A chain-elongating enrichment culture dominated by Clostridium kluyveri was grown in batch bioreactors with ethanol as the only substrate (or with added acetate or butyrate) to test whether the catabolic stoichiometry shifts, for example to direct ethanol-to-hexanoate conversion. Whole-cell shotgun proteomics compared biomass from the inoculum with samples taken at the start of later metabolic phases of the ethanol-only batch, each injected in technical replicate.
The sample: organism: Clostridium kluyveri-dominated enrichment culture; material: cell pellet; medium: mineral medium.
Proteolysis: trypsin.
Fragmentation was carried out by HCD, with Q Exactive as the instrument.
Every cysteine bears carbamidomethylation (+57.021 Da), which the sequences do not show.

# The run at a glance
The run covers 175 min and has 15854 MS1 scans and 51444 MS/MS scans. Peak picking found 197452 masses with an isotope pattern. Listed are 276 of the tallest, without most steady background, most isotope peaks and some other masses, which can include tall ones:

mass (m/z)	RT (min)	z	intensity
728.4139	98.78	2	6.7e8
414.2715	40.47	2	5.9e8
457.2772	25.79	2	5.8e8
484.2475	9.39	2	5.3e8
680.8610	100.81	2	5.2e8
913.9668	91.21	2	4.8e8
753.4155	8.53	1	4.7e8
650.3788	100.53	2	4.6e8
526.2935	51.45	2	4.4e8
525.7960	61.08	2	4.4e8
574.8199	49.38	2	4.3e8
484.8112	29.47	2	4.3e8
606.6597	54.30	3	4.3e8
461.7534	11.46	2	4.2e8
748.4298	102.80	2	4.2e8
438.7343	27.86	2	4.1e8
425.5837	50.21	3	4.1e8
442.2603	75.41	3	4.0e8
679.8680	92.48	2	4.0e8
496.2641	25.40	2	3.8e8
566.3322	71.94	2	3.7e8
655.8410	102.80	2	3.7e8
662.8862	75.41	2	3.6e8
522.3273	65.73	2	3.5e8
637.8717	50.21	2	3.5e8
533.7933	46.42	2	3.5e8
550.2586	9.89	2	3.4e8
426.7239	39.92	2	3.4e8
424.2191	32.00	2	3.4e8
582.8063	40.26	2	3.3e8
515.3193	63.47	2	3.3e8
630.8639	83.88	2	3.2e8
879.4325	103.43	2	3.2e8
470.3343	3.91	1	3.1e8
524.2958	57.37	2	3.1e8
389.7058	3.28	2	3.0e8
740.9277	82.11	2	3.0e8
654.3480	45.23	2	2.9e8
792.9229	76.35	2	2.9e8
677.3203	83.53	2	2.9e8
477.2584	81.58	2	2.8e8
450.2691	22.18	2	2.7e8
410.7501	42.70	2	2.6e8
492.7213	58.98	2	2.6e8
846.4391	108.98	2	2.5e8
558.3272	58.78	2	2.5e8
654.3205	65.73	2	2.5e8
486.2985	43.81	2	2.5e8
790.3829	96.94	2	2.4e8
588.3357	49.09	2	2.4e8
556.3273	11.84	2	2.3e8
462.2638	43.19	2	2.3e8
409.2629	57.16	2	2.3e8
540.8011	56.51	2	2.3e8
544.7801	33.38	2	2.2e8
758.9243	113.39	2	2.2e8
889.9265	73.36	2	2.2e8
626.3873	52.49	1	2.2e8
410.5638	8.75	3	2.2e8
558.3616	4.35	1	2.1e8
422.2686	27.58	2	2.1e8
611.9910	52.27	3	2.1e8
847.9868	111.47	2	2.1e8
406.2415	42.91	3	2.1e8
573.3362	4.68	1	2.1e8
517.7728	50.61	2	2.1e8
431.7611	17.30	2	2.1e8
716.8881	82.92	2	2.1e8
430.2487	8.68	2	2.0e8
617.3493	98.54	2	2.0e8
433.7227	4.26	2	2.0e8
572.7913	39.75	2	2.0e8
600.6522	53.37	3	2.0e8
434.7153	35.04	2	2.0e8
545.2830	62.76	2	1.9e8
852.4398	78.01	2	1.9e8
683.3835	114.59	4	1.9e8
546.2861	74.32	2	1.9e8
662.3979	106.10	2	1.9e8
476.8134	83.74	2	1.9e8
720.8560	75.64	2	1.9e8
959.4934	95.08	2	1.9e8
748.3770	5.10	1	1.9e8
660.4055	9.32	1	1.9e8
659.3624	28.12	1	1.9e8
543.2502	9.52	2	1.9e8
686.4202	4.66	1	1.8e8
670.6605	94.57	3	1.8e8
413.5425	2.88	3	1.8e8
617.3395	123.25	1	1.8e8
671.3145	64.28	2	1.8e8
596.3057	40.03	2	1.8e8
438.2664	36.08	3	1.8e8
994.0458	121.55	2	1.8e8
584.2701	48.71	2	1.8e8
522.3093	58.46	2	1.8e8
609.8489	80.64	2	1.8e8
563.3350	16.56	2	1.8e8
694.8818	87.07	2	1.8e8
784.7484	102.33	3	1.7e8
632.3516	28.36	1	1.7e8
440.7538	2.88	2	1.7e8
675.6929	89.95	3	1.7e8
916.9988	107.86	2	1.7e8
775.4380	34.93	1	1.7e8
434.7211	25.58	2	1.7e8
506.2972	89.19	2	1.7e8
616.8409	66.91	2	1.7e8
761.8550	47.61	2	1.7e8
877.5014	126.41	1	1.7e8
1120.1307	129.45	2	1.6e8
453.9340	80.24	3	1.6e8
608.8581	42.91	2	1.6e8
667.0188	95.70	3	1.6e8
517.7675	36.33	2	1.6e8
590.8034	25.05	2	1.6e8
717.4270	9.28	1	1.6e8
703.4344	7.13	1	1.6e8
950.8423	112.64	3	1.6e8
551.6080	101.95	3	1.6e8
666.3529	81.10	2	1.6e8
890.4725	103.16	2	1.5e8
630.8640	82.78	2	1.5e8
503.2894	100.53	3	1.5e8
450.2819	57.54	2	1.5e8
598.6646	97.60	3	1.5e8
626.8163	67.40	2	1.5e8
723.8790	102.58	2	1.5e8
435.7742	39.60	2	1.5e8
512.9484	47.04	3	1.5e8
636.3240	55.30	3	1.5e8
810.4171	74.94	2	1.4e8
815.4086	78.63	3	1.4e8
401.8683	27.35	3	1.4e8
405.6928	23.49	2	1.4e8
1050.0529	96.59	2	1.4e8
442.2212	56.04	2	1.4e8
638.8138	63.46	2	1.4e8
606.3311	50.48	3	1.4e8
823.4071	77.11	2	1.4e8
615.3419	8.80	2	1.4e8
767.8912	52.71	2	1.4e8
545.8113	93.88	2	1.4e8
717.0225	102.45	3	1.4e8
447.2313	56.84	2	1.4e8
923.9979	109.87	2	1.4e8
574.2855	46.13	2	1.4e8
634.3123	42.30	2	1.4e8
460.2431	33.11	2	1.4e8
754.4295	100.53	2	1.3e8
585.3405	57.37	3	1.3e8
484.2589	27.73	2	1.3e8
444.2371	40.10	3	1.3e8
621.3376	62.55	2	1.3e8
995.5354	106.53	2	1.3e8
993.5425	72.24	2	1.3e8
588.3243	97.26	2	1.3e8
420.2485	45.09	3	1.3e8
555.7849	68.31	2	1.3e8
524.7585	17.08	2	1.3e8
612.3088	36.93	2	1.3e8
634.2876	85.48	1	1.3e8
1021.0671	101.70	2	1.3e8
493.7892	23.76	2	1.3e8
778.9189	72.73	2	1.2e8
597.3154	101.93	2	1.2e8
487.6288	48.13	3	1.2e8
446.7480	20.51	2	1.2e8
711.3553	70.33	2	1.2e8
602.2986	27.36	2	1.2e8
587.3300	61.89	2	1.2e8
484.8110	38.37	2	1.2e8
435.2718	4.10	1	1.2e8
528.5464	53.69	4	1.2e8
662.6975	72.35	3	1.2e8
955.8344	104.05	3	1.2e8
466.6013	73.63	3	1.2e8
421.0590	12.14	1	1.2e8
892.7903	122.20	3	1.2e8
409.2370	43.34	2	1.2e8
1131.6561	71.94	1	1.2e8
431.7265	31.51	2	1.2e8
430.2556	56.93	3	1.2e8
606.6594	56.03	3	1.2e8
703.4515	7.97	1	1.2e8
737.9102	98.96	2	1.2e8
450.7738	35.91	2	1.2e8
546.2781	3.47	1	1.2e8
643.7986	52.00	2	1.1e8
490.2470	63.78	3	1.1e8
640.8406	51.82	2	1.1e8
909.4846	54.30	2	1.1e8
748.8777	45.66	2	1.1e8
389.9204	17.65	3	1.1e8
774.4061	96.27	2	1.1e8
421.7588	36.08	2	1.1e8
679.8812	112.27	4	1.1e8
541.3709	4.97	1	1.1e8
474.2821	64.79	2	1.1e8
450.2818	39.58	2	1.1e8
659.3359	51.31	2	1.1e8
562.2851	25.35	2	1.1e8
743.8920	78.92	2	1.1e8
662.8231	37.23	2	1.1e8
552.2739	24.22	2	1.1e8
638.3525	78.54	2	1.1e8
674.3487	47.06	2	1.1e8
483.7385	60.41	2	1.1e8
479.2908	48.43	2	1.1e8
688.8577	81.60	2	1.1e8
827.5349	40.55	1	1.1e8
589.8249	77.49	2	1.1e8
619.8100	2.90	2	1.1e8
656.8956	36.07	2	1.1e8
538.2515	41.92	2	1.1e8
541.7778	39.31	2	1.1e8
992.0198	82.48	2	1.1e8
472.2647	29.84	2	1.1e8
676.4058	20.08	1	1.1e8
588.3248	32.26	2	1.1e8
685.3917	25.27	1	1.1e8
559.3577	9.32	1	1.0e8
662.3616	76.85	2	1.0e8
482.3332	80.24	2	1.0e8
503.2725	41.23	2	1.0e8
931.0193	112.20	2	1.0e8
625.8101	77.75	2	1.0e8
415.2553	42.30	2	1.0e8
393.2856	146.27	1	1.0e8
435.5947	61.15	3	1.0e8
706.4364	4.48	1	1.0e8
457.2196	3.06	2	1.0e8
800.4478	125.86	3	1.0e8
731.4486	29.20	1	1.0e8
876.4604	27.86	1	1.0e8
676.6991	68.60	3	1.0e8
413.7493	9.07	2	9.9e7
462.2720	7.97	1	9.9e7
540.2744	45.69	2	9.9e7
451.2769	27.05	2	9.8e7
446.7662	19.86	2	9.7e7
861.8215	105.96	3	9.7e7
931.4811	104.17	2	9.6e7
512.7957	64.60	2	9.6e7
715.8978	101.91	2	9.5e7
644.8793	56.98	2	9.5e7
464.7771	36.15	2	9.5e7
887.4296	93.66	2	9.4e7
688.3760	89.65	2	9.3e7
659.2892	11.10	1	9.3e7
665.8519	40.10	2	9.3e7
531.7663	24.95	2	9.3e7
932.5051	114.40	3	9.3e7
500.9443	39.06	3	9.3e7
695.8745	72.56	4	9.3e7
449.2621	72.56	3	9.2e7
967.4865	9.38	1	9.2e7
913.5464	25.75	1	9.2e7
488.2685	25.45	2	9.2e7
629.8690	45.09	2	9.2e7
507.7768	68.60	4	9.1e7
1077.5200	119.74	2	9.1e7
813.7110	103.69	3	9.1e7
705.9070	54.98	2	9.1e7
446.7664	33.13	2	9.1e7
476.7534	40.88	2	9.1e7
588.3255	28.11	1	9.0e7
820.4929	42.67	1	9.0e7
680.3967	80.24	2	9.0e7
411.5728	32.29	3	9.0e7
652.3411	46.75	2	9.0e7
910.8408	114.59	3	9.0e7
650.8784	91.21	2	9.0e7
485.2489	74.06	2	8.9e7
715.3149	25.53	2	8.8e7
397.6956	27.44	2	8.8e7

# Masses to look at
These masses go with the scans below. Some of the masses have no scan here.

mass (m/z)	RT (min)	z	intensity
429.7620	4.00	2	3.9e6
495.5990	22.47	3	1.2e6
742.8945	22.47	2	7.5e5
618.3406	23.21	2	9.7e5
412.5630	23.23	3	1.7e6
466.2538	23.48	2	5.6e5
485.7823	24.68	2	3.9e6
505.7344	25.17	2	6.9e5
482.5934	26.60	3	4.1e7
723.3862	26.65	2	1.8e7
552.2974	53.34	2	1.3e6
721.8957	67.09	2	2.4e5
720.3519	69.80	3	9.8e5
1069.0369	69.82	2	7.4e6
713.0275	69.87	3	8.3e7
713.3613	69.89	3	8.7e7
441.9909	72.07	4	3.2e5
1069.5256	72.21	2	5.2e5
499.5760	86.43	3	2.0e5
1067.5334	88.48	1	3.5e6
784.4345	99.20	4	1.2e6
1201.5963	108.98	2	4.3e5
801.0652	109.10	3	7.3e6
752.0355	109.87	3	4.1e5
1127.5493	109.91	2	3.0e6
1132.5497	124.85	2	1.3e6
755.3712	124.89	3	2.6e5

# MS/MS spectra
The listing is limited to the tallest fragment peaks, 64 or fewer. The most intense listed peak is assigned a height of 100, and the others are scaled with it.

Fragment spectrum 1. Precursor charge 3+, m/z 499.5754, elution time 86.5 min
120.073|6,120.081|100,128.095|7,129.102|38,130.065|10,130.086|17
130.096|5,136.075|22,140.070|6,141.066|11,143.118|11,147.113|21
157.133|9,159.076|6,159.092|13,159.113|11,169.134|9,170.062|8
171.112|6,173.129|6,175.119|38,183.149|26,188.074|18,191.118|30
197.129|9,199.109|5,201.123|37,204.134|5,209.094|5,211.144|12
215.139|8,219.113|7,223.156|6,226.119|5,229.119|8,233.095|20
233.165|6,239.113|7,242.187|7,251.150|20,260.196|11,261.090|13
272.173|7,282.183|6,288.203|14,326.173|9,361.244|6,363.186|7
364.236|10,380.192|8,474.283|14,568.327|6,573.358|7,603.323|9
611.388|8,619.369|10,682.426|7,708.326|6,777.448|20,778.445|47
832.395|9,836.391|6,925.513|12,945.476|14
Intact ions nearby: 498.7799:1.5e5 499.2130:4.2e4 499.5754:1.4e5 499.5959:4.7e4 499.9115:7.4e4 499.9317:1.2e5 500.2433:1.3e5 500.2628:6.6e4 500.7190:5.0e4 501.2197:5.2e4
Peak labels: -
What it could be: unidentified

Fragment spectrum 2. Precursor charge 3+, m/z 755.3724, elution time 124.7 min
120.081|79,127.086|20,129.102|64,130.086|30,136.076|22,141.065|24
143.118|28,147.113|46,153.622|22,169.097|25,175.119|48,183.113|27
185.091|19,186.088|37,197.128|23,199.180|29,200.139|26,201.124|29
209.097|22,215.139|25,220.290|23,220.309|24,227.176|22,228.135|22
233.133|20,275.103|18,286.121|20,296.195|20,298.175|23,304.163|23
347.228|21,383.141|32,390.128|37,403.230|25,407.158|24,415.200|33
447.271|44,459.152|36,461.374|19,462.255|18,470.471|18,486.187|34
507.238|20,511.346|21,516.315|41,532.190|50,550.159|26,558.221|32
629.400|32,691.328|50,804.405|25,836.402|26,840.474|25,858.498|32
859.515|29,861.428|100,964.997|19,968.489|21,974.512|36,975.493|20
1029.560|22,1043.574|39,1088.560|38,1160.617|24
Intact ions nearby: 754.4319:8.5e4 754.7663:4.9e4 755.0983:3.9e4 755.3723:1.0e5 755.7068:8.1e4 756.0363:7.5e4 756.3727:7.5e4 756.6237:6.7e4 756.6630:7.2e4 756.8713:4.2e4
Peak labels: y1 +K at 147.11; y3 +TV at 347.23; y4 +D at 462.26; y6 +ND at 691.33; y7 +L at 804.41; y8 +G at 861.43; y9 +L at 974.51; y10 +N at 1088.56; b4 at 415.20; y1-H2O at 129.10; y1-NH3 at 130.09; b2-H2O at 169.10; MPG internal at 286.12; PGMMD internal at 532.19
What it could be:
- VSMPGMMDTILNLGLNDDTVK, probability 90%

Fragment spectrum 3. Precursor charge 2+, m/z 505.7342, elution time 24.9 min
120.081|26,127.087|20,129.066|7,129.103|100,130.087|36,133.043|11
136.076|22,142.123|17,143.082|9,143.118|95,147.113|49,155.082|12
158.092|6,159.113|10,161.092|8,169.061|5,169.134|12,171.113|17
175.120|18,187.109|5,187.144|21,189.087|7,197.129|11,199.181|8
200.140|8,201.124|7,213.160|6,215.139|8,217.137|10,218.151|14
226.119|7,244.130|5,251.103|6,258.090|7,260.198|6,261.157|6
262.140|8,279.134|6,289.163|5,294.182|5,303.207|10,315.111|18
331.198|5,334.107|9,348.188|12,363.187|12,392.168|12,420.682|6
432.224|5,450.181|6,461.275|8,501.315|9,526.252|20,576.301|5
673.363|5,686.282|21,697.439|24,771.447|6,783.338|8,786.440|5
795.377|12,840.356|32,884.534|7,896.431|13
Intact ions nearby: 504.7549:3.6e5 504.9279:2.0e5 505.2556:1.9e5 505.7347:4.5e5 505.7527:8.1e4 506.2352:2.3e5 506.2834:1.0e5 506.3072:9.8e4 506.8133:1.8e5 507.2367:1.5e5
Peak labels: y1 +K at 147.11; y2 +D at 262.14; y3 +T at 363.19; y4 +Y at 526.25; y5 +C at 686.28; y6 +P at 783.34; y6++ at 392.17; y7 +G at 840.36; y7++ at 420.68; b2 +GI at 171.11; y1-H2O at 129.10; y1-NH3 at 130.09; y2-H2O at 244.13; a2 at 143.12; a3 at 200.14; GPC internal at 315.11; Imm-C(cam) at 133.04; Imm-Y at 136.08
What it could be:
- GIGPCYTDK, probability 99%

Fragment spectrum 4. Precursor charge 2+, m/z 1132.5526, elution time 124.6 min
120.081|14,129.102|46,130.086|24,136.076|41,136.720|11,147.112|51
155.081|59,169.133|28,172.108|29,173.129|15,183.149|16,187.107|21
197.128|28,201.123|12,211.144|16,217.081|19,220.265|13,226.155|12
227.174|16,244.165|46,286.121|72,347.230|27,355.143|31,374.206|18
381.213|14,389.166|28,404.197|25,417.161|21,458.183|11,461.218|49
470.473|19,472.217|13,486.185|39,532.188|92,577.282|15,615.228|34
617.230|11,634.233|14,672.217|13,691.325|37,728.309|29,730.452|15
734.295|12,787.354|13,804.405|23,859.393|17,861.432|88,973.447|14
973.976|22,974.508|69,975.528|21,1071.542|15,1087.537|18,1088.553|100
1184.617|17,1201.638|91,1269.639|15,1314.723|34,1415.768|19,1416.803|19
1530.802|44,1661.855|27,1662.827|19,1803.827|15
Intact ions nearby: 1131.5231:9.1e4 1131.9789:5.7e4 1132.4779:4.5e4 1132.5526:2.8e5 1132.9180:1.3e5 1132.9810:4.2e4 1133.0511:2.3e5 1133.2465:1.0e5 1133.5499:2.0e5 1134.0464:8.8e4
Same neutral mass as scan 2, in a different charge state and at about the same time. The peaks in common include scan 2's y1, y3, y6, y7, y8, y9 and y10.
Peak labels: y1 +K at 147.11; y3 +TV at 347.23; y5 +DD at 577.28; y6 +N at 691.33; y7 +L at 804.41; y8 +G at 861.43; y9 +L at 974.51; y10 +N at 1088.55; y11 +L at 1201.64; y12 +I at 1314.72; y13 +T at 1415.77; y14 +D at 1530.80; y15 +M at 1661.86; y18++ +PGM at 973.98; b2 +VS at 187.11; b5 +MPG at 472.22; b7 +MM at 734.30; y1-H2O at 129.10; y1-NH3 at 130.09; y10-NH3 at 1071.54; y11-NH3 at 1184.62; PG internal at 155.08; TV-CO internal at 173.13; TV internal at 201.12; DT internal at 217.08; IL internal at 227.17; MPG internal at 286.12; MPGM internal at 417.16; PGMMD internal at 532.19
What it could be:
- VSMPGMMDTILNLGLNDDTVK, probability 99%

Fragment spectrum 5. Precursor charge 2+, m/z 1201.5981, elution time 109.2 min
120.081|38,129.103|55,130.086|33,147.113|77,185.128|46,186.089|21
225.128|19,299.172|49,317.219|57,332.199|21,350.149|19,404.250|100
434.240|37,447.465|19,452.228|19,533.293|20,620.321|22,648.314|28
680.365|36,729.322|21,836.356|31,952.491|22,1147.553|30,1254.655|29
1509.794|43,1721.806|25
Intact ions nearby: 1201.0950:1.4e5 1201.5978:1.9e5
Peak labels: y1 +K at 147.11; y3 +GL at 317.22; y4 +S at 404.25; y5 +E at 533.29; y6 +F at 680.37; y11 at 1254.66; y13 +VR at 1509.79; b2 +IA at 185.13; b3 +N at 299.17; b5 +YW at 648.31; b9 at 1147.55; b14 at 1721.81; y1-H2O at 129.10; y1-NH3 at 130.09; a5 at 620.32; AN internal at 186.09; YW internal at 350.15; Imm-F at 120.08
What it could be:
- IANYWEDVRPVYSQFESGLK with an M+1 precursor, probability 99%

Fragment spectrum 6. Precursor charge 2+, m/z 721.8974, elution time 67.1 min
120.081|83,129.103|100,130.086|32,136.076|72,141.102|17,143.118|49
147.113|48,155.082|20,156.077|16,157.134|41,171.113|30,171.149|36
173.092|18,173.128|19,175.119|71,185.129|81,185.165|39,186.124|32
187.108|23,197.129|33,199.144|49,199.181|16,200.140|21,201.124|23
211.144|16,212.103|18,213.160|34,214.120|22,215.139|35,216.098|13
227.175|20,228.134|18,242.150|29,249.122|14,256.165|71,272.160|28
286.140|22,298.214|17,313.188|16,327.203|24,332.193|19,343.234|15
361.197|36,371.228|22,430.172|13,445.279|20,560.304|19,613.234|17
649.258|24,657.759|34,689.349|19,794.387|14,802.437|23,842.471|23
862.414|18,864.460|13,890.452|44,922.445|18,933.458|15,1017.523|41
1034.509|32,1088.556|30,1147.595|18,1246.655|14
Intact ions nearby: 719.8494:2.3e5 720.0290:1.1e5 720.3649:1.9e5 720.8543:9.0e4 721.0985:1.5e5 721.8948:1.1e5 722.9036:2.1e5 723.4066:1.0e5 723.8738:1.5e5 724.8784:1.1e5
Peak labels: y1 +K at 147.11; y3 +NA at 332.19; y4 +I at 445.28; y5 +D at 560.30; y6 +E at 689.35; y7 +I at 802.44; y9 +SQ at 1017.52; y10 +A at 1088.56; b2 +IA at 185.13; b3 +A at 256.17; y1-H2O at 129.10; y1-NH3 at 130.09; y2-H2O at 200.14; y2-NH3 at 201.12; a2 at 157.13; AAV internal at 242.15; AAVA internal at 313.19
What it could be:
- IAAVASQIEDINAK, probability 99%

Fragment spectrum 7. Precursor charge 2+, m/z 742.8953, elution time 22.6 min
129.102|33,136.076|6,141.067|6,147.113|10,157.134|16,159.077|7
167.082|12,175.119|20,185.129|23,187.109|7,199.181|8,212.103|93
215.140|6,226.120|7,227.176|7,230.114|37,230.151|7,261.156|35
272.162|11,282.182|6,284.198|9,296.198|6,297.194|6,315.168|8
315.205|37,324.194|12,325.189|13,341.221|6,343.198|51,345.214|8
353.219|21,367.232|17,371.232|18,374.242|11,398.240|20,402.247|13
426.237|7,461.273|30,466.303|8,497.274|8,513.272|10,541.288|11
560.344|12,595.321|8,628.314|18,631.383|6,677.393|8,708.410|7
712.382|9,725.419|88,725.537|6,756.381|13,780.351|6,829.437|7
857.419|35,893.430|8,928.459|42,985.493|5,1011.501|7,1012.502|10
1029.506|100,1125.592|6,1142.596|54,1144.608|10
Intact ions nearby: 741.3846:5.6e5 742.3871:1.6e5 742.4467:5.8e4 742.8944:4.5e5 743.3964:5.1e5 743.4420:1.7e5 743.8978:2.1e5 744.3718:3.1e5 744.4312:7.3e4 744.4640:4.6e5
Peak labels: y1 +R at 175.12; y5 at 541.29; y6 +S at 628.31; y7 +Q at 756.38; y8 +T at 857.42; y9 +A at 928.46; y10 +T at 1029.51; y11 +I at 1142.60; b2 +AS at 159.08; b3 +A at 230.11; b4 +I at 343.20; y10-H2O at 1011.50; b2-H2O at 141.07; b3-H2O at 212.10; b4-H2O at 325.19; a4 at 315.21; AI-CO internal at 157.13; AI internal at 185.13; II-CO internal at 199.18; IT internal at 215.14; II internal at 227.18; SAI internal at 272.16
What it could be:
- ASAIITATQSGHTAR, probability 99%

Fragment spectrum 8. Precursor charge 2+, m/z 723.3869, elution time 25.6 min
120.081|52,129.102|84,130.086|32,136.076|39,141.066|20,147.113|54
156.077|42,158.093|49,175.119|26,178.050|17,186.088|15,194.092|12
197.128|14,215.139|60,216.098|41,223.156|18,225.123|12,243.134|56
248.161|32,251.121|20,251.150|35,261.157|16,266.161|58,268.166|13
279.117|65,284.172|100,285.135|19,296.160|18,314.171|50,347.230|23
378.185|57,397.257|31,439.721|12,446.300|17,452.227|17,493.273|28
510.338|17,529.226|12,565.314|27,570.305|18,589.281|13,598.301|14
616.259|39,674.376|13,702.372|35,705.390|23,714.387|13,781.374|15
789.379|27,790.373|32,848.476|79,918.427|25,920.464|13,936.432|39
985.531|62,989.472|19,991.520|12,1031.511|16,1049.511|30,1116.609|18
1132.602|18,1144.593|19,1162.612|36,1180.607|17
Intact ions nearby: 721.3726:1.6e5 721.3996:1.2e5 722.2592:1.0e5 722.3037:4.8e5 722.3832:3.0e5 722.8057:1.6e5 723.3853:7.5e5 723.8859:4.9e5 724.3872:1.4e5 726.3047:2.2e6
Peak labels: y1 +K at 147.11; y2 +H at 284.17; y3 +L at 397.26; y4 +I at 510.34; y8 at 848.48; y9 +H at 985.53; y9++ at 493.27; y10 +F at 1132.60; b2 +EL at 243.13; b3 +A at 314.17; b5 +FH at 598.30; b9 at 936.43; b10 +I at 1049.51; b11 +L at 1162.61; y1-H2O at 129.10; y1-NH3 at 130.09; y2-H2O at 266.16; b2-H2O at 225.12; b3-H2O at 296.16; b8-H2O at 781.37; b9-H2O at 918.43; b10-H2O at 1031.51; b11-H2O at 1144.59; a2 at 215.14; a5 at 570.31; prec-H2O++ at 714.39; HI-CO internal at 223.16; HI internal at 251.15; FH internal at 285.14; Imm-F at 120.08
What it could be:
- ELAFHGSGHILHK, probability 99%

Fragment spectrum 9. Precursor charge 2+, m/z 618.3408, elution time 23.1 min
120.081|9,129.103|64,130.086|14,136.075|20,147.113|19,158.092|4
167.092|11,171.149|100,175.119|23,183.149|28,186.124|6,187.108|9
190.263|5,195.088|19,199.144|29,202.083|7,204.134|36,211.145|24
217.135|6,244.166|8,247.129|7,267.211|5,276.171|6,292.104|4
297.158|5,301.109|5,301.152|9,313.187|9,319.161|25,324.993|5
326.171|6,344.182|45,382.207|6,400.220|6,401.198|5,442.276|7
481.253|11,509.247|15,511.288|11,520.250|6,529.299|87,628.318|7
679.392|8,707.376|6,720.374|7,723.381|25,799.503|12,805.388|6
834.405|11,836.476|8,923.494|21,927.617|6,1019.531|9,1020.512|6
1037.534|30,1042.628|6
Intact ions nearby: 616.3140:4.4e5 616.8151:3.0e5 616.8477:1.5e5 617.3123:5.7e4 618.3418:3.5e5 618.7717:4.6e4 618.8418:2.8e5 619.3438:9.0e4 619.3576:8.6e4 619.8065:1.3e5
Peak labels: y1 +K at 147.11; y2 +G at 204.13; y3 +D at 319.16; y5 +PI at 529.30; y7 +GH at 723.38; y9 +SL at 923.49; y10 +N at 1037.53; b2 +VV at 199.14; b3 +N at 313.19; b4 +S at 400.22; b7 +LGH at 707.38; y1-H2O at 129.10; y1-NH3 at 130.09; y2-H2O at 186.12; y2-NH3 at 187.11; y3-H2O at 301.15; y5-H2O at 511.29; y10-H2O at 1019.53; y10-NH3 at 1020.51; b4-H2O at 382.21; a2 at 171.15; a7 at 679.39; GH-CO internal at 167.09; PI-CO internal at 183.15; GH internal at 195.09; NS internal at 202.08; PI internal at 211.15; PID internal at 326.17
What it could be:
- VVNSLGHPIDGK, probability 99%

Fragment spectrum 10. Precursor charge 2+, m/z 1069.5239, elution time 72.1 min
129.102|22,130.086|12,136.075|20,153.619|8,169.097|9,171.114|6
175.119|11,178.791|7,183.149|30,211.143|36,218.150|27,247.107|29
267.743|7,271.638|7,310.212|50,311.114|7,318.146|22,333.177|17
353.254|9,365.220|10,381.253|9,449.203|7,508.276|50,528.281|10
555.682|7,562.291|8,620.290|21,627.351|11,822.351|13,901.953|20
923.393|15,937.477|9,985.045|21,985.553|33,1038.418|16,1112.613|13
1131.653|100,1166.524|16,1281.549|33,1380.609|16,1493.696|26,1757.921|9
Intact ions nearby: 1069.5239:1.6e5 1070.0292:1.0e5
Peak labels: y2 +AK at 218.15; y3 +N[Deamidated] at 333.18; y6 +ATD at 620.29; y8 +SD at 822.35; y9 +T at 923.39; y10 +D at 1038.42; y11 +K at 1166.52; y12 +D at 1281.55; y13 +V at 1380.61; y14 +L at 1493.70; y17++ +PLV at 901.95; y18++ +A at 937.48; y1-H2O at 129.10; y1-NH3 at 130.09; b2-H2O at 247.11; b3-H2O at 318.15; b5-H2O at 528.28; b6-H2O at 627.35; AP internal at 169.10; PL-CO internal at 183.15; PL internal at 211.14; PLV internal at 310.21; Imm-Y at 136.08
What it could be:
- YTAPLVLVDKDTSDATDN[Deamidated]AK, probability 99%

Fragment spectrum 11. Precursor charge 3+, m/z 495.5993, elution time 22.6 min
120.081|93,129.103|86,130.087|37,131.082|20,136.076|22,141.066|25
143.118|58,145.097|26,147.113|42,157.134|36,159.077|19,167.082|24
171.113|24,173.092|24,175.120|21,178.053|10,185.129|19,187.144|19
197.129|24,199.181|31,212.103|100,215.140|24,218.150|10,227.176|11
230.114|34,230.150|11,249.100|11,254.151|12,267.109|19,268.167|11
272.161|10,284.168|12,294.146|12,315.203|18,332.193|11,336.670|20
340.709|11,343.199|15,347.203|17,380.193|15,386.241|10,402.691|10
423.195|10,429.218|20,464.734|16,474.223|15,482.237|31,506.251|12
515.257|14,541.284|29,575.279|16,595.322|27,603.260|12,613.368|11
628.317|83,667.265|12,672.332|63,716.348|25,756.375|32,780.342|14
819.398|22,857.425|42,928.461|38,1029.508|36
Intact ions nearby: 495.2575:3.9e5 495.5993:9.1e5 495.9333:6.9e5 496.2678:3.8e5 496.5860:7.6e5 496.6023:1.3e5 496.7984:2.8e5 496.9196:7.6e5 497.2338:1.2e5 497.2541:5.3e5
Same neutral mass as scan 7, in a different charge state and at about the same time. Recurring here: scan 7's b4, y1, y5, y6, y7, y8, y9 and y10.
Peak labels: y1 +R at 175.12; y3 +TA at 347.20; y5 +GH at 541.28; y6 +S at 628.32; y7 +Q at 756.38; y8 +T at 857.43; y8++ at 429.22; y9 +A at 928.46; y9++ at 464.73; y10 +T at 1029.51; y10++ at 515.26; b2 +AS at 159.08; b3 +A at 230.11; b4 +I at 343.20; y10-H2O++ at 506.25; b2-H2O at 141.07; b3-H2O at 212.10; a2 at 131.08; a4 at 315.20; SAI-H2O internal at 254.15; SAI internal at 272.16
What it could be:
- ASAIITATQSGHTAR, probability 99%

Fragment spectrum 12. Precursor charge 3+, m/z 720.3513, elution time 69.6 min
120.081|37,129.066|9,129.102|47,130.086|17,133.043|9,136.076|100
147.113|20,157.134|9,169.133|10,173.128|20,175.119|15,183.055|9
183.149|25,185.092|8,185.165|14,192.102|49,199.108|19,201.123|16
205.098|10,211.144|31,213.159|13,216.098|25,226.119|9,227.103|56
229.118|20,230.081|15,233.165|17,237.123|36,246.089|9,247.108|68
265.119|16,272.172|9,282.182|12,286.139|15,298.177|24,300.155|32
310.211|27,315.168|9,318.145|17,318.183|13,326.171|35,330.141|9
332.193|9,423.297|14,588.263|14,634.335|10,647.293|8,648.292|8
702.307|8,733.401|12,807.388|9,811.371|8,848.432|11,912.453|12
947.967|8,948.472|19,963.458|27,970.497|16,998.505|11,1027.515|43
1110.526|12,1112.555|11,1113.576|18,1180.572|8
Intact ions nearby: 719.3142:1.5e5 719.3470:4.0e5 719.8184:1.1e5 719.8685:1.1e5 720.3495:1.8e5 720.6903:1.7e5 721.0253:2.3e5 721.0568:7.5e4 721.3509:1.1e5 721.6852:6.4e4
Peak labels: y1 +K at 147.11; y3 +NA at 332.19; y15++ at 807.39; y17++ +PL at 912.45; y18++ +A at 947.97; y19++ +T at 998.51; b2 +YT at 265.12; y1-H2O at 129.10; y1-NH3 at 130.09; y2-NH3 at 201.12; y3-NH3 at 315.17; b2-H2O at 247.11; b3-H2O at 318.15; a2 at 237.12; APL internal at 282.18; PLV internal at 310.21; PLVL internal at 423.30; Imm-Y at 136.08
What it could be:
- YTAPLVLVDKDTSDATDNAK and a sodium ion in place of a proton (+21.982 Da), position not fixed by the fragments, probability 40%

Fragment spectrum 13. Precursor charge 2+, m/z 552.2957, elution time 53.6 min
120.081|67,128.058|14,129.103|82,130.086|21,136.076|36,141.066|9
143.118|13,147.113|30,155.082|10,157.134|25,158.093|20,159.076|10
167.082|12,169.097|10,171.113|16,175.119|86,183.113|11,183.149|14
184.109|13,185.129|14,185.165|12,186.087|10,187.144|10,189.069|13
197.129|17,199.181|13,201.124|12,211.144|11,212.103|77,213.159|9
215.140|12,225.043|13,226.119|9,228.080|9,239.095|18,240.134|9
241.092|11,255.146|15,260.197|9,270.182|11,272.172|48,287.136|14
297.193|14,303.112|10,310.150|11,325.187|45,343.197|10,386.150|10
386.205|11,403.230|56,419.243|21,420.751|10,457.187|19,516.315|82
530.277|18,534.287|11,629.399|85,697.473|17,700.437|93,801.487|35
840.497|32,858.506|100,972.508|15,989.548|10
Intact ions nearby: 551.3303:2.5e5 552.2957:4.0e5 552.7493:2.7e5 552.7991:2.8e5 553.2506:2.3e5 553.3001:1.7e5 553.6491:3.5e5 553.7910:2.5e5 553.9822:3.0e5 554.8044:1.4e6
Peak labels: y1 +R at 175.12; y3 +VE at 403.23; y4 +I at 516.32; y5 +L at 629.40; y6 +A at 700.44; y7 +T at 801.49; y8 +G at 858.51; y9 +M at 989.55; b4 at 303.11; y1-NH3 at 158.09; y2-NH3 at 287.14; y3-NH3 at 386.21; y8-H2O at 840.50; y8-H2O++ at 420.75; b3-H2O at 228.08; b5-H2O at 386.15; b6-H2O at 457.19; GT-H2O internal at 141.07; AL-CO internal at 157.13; GT internal at 159.08; AL internal at 185.13; IV-CO internal at 185.17; GM internal at 189.07; IV internal at 213.16; GTAL internal at 343.20
What it could be:
- GGMGTALIVER, probability 99%

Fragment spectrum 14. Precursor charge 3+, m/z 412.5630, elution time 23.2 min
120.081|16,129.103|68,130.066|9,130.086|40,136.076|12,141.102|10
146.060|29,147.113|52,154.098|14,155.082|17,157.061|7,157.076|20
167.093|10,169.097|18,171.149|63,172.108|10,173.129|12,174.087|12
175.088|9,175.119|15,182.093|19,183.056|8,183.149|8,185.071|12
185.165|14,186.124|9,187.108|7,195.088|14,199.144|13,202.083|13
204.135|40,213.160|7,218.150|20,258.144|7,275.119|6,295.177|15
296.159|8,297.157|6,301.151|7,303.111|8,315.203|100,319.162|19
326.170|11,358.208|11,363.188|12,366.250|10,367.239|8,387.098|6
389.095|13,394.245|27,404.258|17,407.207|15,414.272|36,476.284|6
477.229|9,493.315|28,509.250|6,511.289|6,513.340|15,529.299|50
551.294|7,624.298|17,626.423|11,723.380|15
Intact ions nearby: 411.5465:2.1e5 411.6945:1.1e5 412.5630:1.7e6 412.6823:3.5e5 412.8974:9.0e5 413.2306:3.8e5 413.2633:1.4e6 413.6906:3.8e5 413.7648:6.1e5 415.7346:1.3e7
Same neutral mass as scan 9, in a different charge state and at about the same time. Shared peaks include scan 9's b2, y1, y2, y3, y5 and y7.
Peak labels: y1 +K at 147.11; y2 +G at 204.14; y3 +D at 319.16; y5 +PI at 529.30; y7 +GH at 723.38; b2 +VV at 199.14; y1-H2O at 129.10; y1-NH3 at 130.09; y2-H2O at 186.12; y2-NH3 at 187.11; y3-H2O at 301.15; y5-H2O at 511.29; b3-H2O at 295.18; b3-NH3 at 296.16; a2 at 171.15; SLG internal at 258.14; PID internal at 326.17
What it could be:
- VVNSLGHPIDGK, probability 99%

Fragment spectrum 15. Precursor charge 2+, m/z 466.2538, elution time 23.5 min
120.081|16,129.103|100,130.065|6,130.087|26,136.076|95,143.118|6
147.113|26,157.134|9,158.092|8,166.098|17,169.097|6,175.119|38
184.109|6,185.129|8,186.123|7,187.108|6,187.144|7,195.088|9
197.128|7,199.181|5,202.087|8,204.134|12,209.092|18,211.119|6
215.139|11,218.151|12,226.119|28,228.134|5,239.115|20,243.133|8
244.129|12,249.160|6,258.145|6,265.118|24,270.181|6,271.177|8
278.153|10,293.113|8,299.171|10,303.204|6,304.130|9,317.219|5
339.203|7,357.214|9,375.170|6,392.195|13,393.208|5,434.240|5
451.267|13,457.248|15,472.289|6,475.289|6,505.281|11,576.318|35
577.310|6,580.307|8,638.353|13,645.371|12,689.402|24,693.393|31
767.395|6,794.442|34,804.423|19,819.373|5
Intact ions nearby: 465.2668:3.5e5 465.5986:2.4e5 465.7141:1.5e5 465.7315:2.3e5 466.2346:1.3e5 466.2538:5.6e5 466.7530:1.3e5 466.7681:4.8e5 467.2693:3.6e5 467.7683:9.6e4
Peak labels: y1 +R at 175.12; y3 +YL at 451.27; y4 +E at 580.31; y5 +L at 693.39; y6 +T at 794.44; b2 +HT at 239.12; y1-NH3 at 158.09; y2-NH3 at 271.18; y3-NH3 at 434.24; a2 at 211.12; prec-H2O++ at 457.25; Imm-Y at 136.08
What it could be:
- HTLEYLR, probability 99%

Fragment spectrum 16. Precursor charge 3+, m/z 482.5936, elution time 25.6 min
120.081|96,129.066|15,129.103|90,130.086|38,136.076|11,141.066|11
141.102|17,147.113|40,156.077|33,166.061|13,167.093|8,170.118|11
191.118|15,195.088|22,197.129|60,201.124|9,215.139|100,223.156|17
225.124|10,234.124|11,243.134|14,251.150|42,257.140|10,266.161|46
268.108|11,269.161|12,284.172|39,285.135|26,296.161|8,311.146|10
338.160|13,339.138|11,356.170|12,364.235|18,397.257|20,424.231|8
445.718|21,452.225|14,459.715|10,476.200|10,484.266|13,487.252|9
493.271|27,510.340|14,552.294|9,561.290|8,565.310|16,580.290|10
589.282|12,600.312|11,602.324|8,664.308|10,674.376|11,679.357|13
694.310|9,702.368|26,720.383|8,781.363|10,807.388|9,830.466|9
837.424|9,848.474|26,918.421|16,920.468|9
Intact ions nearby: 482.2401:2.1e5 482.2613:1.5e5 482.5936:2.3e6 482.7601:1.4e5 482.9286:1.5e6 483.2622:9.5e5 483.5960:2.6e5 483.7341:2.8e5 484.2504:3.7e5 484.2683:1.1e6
Same neutral mass as scan 8, at another charge and at about the same time. The peaks in common include scan 8's b2, y1, y2, y3, y4, y8 and y9++.
Peak labels: y1 +K at 147.11; y2 +H at 284.17; y3 +L at 397.26; y4 +I at 510.34; y8 at 848.47; y9++ +H at 493.27; y11++ +AF at 602.32; b2 +EL at 243.13; y1-H2O at 129.10; y1-NH3 at 130.09; y2-H2O at 266.16; y8-H2O at 830.47; y9-H2O++ at 484.27; b2-H2O at 225.12; b3-H2O at 296.16; b5-H2O at 580.29; b8-H2O at 781.36; b9-H2O at 918.42; b9-H2O++ at 459.72; a2 at 215.14; AFH internal at 356.17; HIL internal at 364.24; Imm-F at 120.08
What it could be:
- ELAFHGSGHILHK, probability 99%

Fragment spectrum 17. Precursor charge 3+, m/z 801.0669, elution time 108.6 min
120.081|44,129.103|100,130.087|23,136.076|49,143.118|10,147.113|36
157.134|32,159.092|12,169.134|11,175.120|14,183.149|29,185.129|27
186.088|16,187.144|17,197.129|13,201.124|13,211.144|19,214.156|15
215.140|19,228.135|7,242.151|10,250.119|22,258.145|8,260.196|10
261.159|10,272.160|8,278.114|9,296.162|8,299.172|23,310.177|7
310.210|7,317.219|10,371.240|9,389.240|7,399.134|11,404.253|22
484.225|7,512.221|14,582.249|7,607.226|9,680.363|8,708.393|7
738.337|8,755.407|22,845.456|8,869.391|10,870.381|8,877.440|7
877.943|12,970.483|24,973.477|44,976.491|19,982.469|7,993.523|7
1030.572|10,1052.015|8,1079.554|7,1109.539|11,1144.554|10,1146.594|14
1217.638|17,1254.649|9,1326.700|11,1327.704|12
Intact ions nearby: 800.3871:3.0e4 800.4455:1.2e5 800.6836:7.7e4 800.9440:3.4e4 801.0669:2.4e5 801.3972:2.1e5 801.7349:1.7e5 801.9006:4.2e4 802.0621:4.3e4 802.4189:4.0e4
Peak labels: y1 +K at 147.11; y2 +L at 260.20; y3 +G at 317.22; y4 +S at 404.25; y6 +FE at 680.36; y11 at 1254.65; y13++ +VR at 755.41; y15++ +ED at 877.44; y16++ +W at 970.48; y17++ +Y at 1052.02; y19++ +AN at 1144.55; b2 +IA at 185.13; b3 +N at 299.17; y1-H2O at 129.10; y1-NH3 at 130.09; y5-H2O++ at 258.15; a2 at 157.13; Imm-F at 120.08; Imm-Y at 136.08; Imm-W at 159.09; y15++ iso1 at 877.94
What it could be:
- IANYWEDVRPVYSQFESGLK, probability 99%
Probable co-eluting peptide: TIGIAGIMGGLNSEIR (2+), giving y1 at 175.12; b2 at 215.14; b3 at 272.16; y9 at 976.49; y11 at 1146.59; y12 at 1217.64

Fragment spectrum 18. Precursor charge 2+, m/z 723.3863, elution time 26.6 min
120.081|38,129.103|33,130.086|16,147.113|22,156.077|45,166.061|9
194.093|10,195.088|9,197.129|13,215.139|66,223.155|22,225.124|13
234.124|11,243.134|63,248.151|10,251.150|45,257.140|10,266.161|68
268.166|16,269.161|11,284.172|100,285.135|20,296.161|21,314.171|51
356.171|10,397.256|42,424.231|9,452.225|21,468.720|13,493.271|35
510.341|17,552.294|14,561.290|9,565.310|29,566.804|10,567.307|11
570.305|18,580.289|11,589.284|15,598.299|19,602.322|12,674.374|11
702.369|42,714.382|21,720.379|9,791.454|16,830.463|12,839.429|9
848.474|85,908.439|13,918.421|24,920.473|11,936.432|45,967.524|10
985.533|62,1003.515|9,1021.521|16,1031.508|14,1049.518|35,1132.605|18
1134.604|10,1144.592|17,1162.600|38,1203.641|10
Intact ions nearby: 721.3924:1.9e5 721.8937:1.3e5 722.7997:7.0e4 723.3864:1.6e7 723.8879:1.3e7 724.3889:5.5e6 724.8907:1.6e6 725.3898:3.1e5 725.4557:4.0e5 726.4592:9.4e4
The same neutral mass as scan 16, at another charge. Recurring here: that scan's b2, y1, y2, y3, y4, y8, y9++ and y11++.
Peak labels: y1 +K at 147.11; y2 +H at 284.17; y3 +L at 397.26; y4 +I at 510.34; y7 +SGH at 791.45; y8 +G at 848.47; y9 +H at 985.53; y9++ at 493.27; y10 +F at 1132.61; y10++ at 566.80; y11 +A at 1203.64; y11++ at 602.32; b2 +EL at 243.13; b3 +A at 314.17; b5 +FH at 598.30; b9 at 936.43; b9++ at 468.72; b10 +I at 1049.52; b11 +L at 1162.60; y1-H2O at 129.10; y1-NH3 at 130.09; y2-H2O at 266.16; y8-H2O at 830.46; y9-H2O at 967.52; b2-H2O at 225.12; b3-H2O at 296.16; b5-H2O at 580.29; b9-H2O at 918.42; b10-H2O at 1031.51; b11-H2O at 1144.59; a2 at 215.14; a5 at 570.31; a9 at 908.44; a10 at 1021.52; a11 at 1134.60; prec-H2O++ at 714.38; HG internal at 195.09; HI-CO internal at 223.16; HI internal at 251.15; FH-CO internal at 257.14; FH internal at 285.14; AFH internal at 356.17; Imm-F at 120.08; y10++ iso1 at 567.31
What it could be:
- ELAFHGSGHILHK, probability 99%

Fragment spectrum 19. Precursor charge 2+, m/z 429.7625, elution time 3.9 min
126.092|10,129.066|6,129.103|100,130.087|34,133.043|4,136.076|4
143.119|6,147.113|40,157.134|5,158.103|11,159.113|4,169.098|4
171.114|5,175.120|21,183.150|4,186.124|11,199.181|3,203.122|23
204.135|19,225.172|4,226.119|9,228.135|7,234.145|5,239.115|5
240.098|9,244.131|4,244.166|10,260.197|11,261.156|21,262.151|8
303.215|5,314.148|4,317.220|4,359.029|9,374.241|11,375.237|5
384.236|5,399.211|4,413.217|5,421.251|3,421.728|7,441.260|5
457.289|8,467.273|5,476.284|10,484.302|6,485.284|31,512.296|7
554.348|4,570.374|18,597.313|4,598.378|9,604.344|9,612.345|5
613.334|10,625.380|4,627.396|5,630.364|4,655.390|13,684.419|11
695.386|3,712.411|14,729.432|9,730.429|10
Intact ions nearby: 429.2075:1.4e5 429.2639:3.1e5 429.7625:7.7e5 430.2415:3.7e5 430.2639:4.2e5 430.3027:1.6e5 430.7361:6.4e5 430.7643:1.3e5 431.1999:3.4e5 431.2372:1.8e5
Peak labels: y1 +K at 147.11; y2 +G at 204.14; y3 +G at 261.16; y4 +L at 374.24; b2 +NI at 228.14; b4 +TR at 485.28; b6 +LG at 655.39; b7 +G at 712.41; y1-H2O at 129.10; y1-NH3 at 130.09; y2-H2O at 186.12; y3-NH3 at 244.13; b4-H2O at 467.27; b7-NH3 at 695.39; a4 at 457.29; a6 at 627.40; a7 at 684.42; prec-NH3++ at 421.25; RLGG internal at 384.24
What it could be:
- NITRLGGK, probability 80%

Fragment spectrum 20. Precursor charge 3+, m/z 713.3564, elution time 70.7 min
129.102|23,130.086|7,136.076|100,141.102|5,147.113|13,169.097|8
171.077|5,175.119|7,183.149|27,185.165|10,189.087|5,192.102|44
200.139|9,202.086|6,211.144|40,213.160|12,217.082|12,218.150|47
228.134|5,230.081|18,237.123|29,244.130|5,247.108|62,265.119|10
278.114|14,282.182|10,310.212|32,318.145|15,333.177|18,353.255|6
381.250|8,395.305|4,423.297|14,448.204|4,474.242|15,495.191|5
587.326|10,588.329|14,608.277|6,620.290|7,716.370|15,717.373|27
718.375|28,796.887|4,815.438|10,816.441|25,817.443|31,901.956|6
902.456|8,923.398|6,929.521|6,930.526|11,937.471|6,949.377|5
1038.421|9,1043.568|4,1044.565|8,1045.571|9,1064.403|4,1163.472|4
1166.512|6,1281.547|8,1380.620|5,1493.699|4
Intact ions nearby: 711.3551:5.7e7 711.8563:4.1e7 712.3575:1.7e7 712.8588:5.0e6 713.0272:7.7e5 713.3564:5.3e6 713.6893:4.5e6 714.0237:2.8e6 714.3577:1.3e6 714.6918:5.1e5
Same neutral mass as scan 10, in a different charge state. Shared peaks include scan 10's y9, y10, y11, y12, y13, y14, y17++ and y18++.
Peak labels: y1 +K at 147.11; y2 +A at 218.15; y3 +N[Deamidated] at 333.18; y4 +D at 448.20; y6 +AT at 620.29; y9 +TSD at 923.40; y10 +D at 1038.42; y11 +K at 1166.51; y12 +D at 1281.55; y13 +V at 1380.62; y14 +L at 1493.70; y15++ +V at 796.89; y17++ +PL at 901.96; y18++ +A at 937.47; b2 +YT at 265.12; y1-H2O at 129.10; y1-NH3 at 130.09; y2-H2O at 200.14; b2-H2O at 247.11; b3-H2O at 318.15; a2 at 237.12; APL internal at 282.18; PLV internal at 310.21; APLV internal at 381.25; PLVL internal at 423.30; Imm-Y at 136.08; y17++ iso1 at 902.46
What it could be:
- YTAPLVLVDKDTSDATDN[Deamidated]AK, probability 99%

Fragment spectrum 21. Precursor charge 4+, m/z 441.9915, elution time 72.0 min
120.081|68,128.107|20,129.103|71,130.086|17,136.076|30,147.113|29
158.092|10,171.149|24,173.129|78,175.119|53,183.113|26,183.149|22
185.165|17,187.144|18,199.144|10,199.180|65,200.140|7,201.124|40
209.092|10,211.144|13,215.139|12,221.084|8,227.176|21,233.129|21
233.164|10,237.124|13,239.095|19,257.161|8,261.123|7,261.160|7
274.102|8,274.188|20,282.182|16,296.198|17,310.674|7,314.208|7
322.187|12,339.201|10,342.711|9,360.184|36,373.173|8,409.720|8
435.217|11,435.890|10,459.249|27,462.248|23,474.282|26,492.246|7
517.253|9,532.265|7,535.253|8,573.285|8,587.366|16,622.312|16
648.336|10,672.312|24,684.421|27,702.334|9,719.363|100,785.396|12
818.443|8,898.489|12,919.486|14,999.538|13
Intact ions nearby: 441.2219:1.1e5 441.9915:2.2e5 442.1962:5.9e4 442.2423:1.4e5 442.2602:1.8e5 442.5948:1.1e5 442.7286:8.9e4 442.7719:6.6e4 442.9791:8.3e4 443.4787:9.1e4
Peak labels: y1 +R at 175.12; y2 +F at 322.19; y3 +H at 459.25; y4 +Y at 622.31; y5 +P at 719.36; y5++ at 360.18; y6 +V at 818.44; y6++ at 409.72; y7 +T at 919.49; b4 at 492.25; b6 +GV at 648.34; y1-NH3 at 158.09; y5-NH3 at 702.33; SEG internal at 274.10; SEGV internal at 373.17; Imm-F at 120.08; Imm-Y at 136.08
What it could be:
- FKSEGVVVTVPYHFR, probability 99%
Probable co-eluting peptide: ILVTLLHEMQK (3+), giving y1 at 147.11; b2 at 227.18; y4 at 535.25; y5 at 672.31; y6 at 785.40; y7 at 898.49; y8 at 999.54

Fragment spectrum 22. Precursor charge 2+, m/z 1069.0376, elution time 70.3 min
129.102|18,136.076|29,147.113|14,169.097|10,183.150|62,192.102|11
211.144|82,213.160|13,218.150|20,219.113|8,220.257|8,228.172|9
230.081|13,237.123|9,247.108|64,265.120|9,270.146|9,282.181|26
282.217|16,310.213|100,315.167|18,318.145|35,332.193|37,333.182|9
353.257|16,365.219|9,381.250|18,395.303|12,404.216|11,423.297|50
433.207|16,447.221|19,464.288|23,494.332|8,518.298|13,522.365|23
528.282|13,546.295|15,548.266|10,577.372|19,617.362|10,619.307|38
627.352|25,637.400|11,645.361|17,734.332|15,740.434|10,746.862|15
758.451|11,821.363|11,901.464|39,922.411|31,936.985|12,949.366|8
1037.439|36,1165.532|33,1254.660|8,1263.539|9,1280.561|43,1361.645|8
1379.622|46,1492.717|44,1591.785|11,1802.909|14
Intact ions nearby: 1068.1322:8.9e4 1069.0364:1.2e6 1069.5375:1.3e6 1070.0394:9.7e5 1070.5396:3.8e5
Compared with scan 10, the neutral mass is about 0.97 Da lighter. The peaks in common include that scan's y2. Moved by the same mass: scan 10's y6 to 619.31, y8 to 821.36, y9 to 922.41, y10 to 1037.44, y11 to 1165.53.
Peak labels: y1 +K at 147.11; y2 +A at 218.15; y3 +N at 332.19; y4 +D at 447.22; y5 +T at 548.27; y6 +A at 619.31; y7 +D at 734.33; y8 +S at 821.36; y9 +T at 922.41; y10 +D at 1037.44; y11 +K at 1165.53; y12 +D at 1280.56; y13 +V at 1379.62; y14 +L at 1492.72; y14++ at 746.86; y15 +V at 1591.79; y17++ +PL at 901.46; y18++ +A at 936.99; b2 +YT at 265.12; b4 +AP at 433.21; b5 +L at 546.30; b6 +V at 645.36; b7 +L at 758.45; y1-H2O at 129.10; y3-NH3 at 315.17; y12-NH3 at 1263.54; b2-H2O at 247.11; b3-H2O at 318.15; b5-H2O at 528.28; b6-H2O at 627.35; b7-H2O at 740.43; a2 at 237.12; a5 at 518.30; a6 at 617.36; AP internal at 169.10; PL-CO internal at 183.15; PL internal at 211.14; LV internal at 213.16; TAP internal at 270.15; APL internal at 282.18; PLV internal at 310.21; APLV internal at 381.25; PLVL internal at 423.30; PLVLV internal at 522.37; Imm-Y at 136.08
What it could be:
- YTAPLVLVDKDTSDATDNAK, probability 99%

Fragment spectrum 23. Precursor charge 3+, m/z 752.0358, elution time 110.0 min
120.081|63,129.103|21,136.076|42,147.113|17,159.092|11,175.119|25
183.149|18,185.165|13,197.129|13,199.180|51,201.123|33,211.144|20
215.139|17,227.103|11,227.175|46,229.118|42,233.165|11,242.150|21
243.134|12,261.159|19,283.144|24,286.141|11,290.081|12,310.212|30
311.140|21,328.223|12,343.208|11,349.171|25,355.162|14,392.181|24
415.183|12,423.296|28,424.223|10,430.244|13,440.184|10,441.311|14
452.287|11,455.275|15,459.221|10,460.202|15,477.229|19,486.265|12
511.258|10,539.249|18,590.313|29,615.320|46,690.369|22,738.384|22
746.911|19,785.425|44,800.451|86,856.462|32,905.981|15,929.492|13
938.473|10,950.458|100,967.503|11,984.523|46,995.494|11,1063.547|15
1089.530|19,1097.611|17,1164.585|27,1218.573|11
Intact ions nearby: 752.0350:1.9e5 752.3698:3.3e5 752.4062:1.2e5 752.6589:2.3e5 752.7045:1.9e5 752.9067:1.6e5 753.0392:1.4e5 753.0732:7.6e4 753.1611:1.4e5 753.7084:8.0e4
Peak labels: y1 +K at 147.11; y3 +SD at 349.17; y4 +Q at 477.23; y5 +L at 590.31; y7 +PL at 800.45; y8 +E at 929.49; y9 +C at 1089.53; y10 +E at 1218.57; b2 +VE at 229.12; b3 +Y at 392.18; b4 +F at 539.25; y1-H2O at 129.10; y4-H2O at 459.22; y4-NH3 at 460.20; a2 at 201.12; a4 at 511.26; N[Deamidated]GL internal at 286.14; N[Deamidated]GLE internal at 415.18; YFI internal at 424.22; EYF internal at 440.18; PLLQ internal at 452.29; Imm-F at 120.08; Imm-Y at 136.08
What it could be:
- VEYFIVN[Deamidated]GLECEPLLQSDK, probability 85%

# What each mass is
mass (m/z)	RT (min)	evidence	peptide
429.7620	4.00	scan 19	NITRLGGK (uncertain)
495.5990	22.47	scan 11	ASAIITATQSGHTAR
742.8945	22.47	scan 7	ASAIITATQSGHTAR
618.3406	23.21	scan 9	VVNSLGHPIDGK
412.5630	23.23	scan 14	VVNSLGHPIDGK
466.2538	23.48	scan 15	HTLEYLR
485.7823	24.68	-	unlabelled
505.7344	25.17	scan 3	GIGPCYTDK
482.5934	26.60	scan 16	ELAFHGSGHILHK
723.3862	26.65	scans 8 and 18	ELAFHGSGHILHK
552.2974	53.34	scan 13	GGMGTALIVER
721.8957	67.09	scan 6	IAAVASQIEDINAK
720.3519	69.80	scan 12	YTAPLVLVDKDTSDATDNAK + a sodium ion in place of a proton (+21.982 Da) (site open) (only a guess)
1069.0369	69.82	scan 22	YTAPLVLVDKDTSDATDNAK
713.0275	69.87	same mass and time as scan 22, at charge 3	YTAPLVLVDKDTSDATDNAK
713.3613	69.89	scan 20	YTAPLVLVDKDTSDATDN[Deamidated]AK
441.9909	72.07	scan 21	FKSEGVVVTVPYHFR
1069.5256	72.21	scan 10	YTAPLVLVDKDTSDATDN[Deamidated]AK
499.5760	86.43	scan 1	unlabelled
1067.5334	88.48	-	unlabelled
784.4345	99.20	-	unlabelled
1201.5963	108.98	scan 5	IANYWEDVRPVYSQFESGLK with an M+1 precursor
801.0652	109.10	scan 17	IANYWEDVRPVYSQFESGLK
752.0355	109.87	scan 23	VEYFIVN[Deamidated]GLECEPLLQSDK
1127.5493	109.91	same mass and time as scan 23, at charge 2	VEYFIVN[Deamidated]GLECEPLLQSDK
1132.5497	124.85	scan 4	VSMPGMMDTILNLGLNDDTVK
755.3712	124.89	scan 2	VSMPGMMDTILNLGLNDDTVK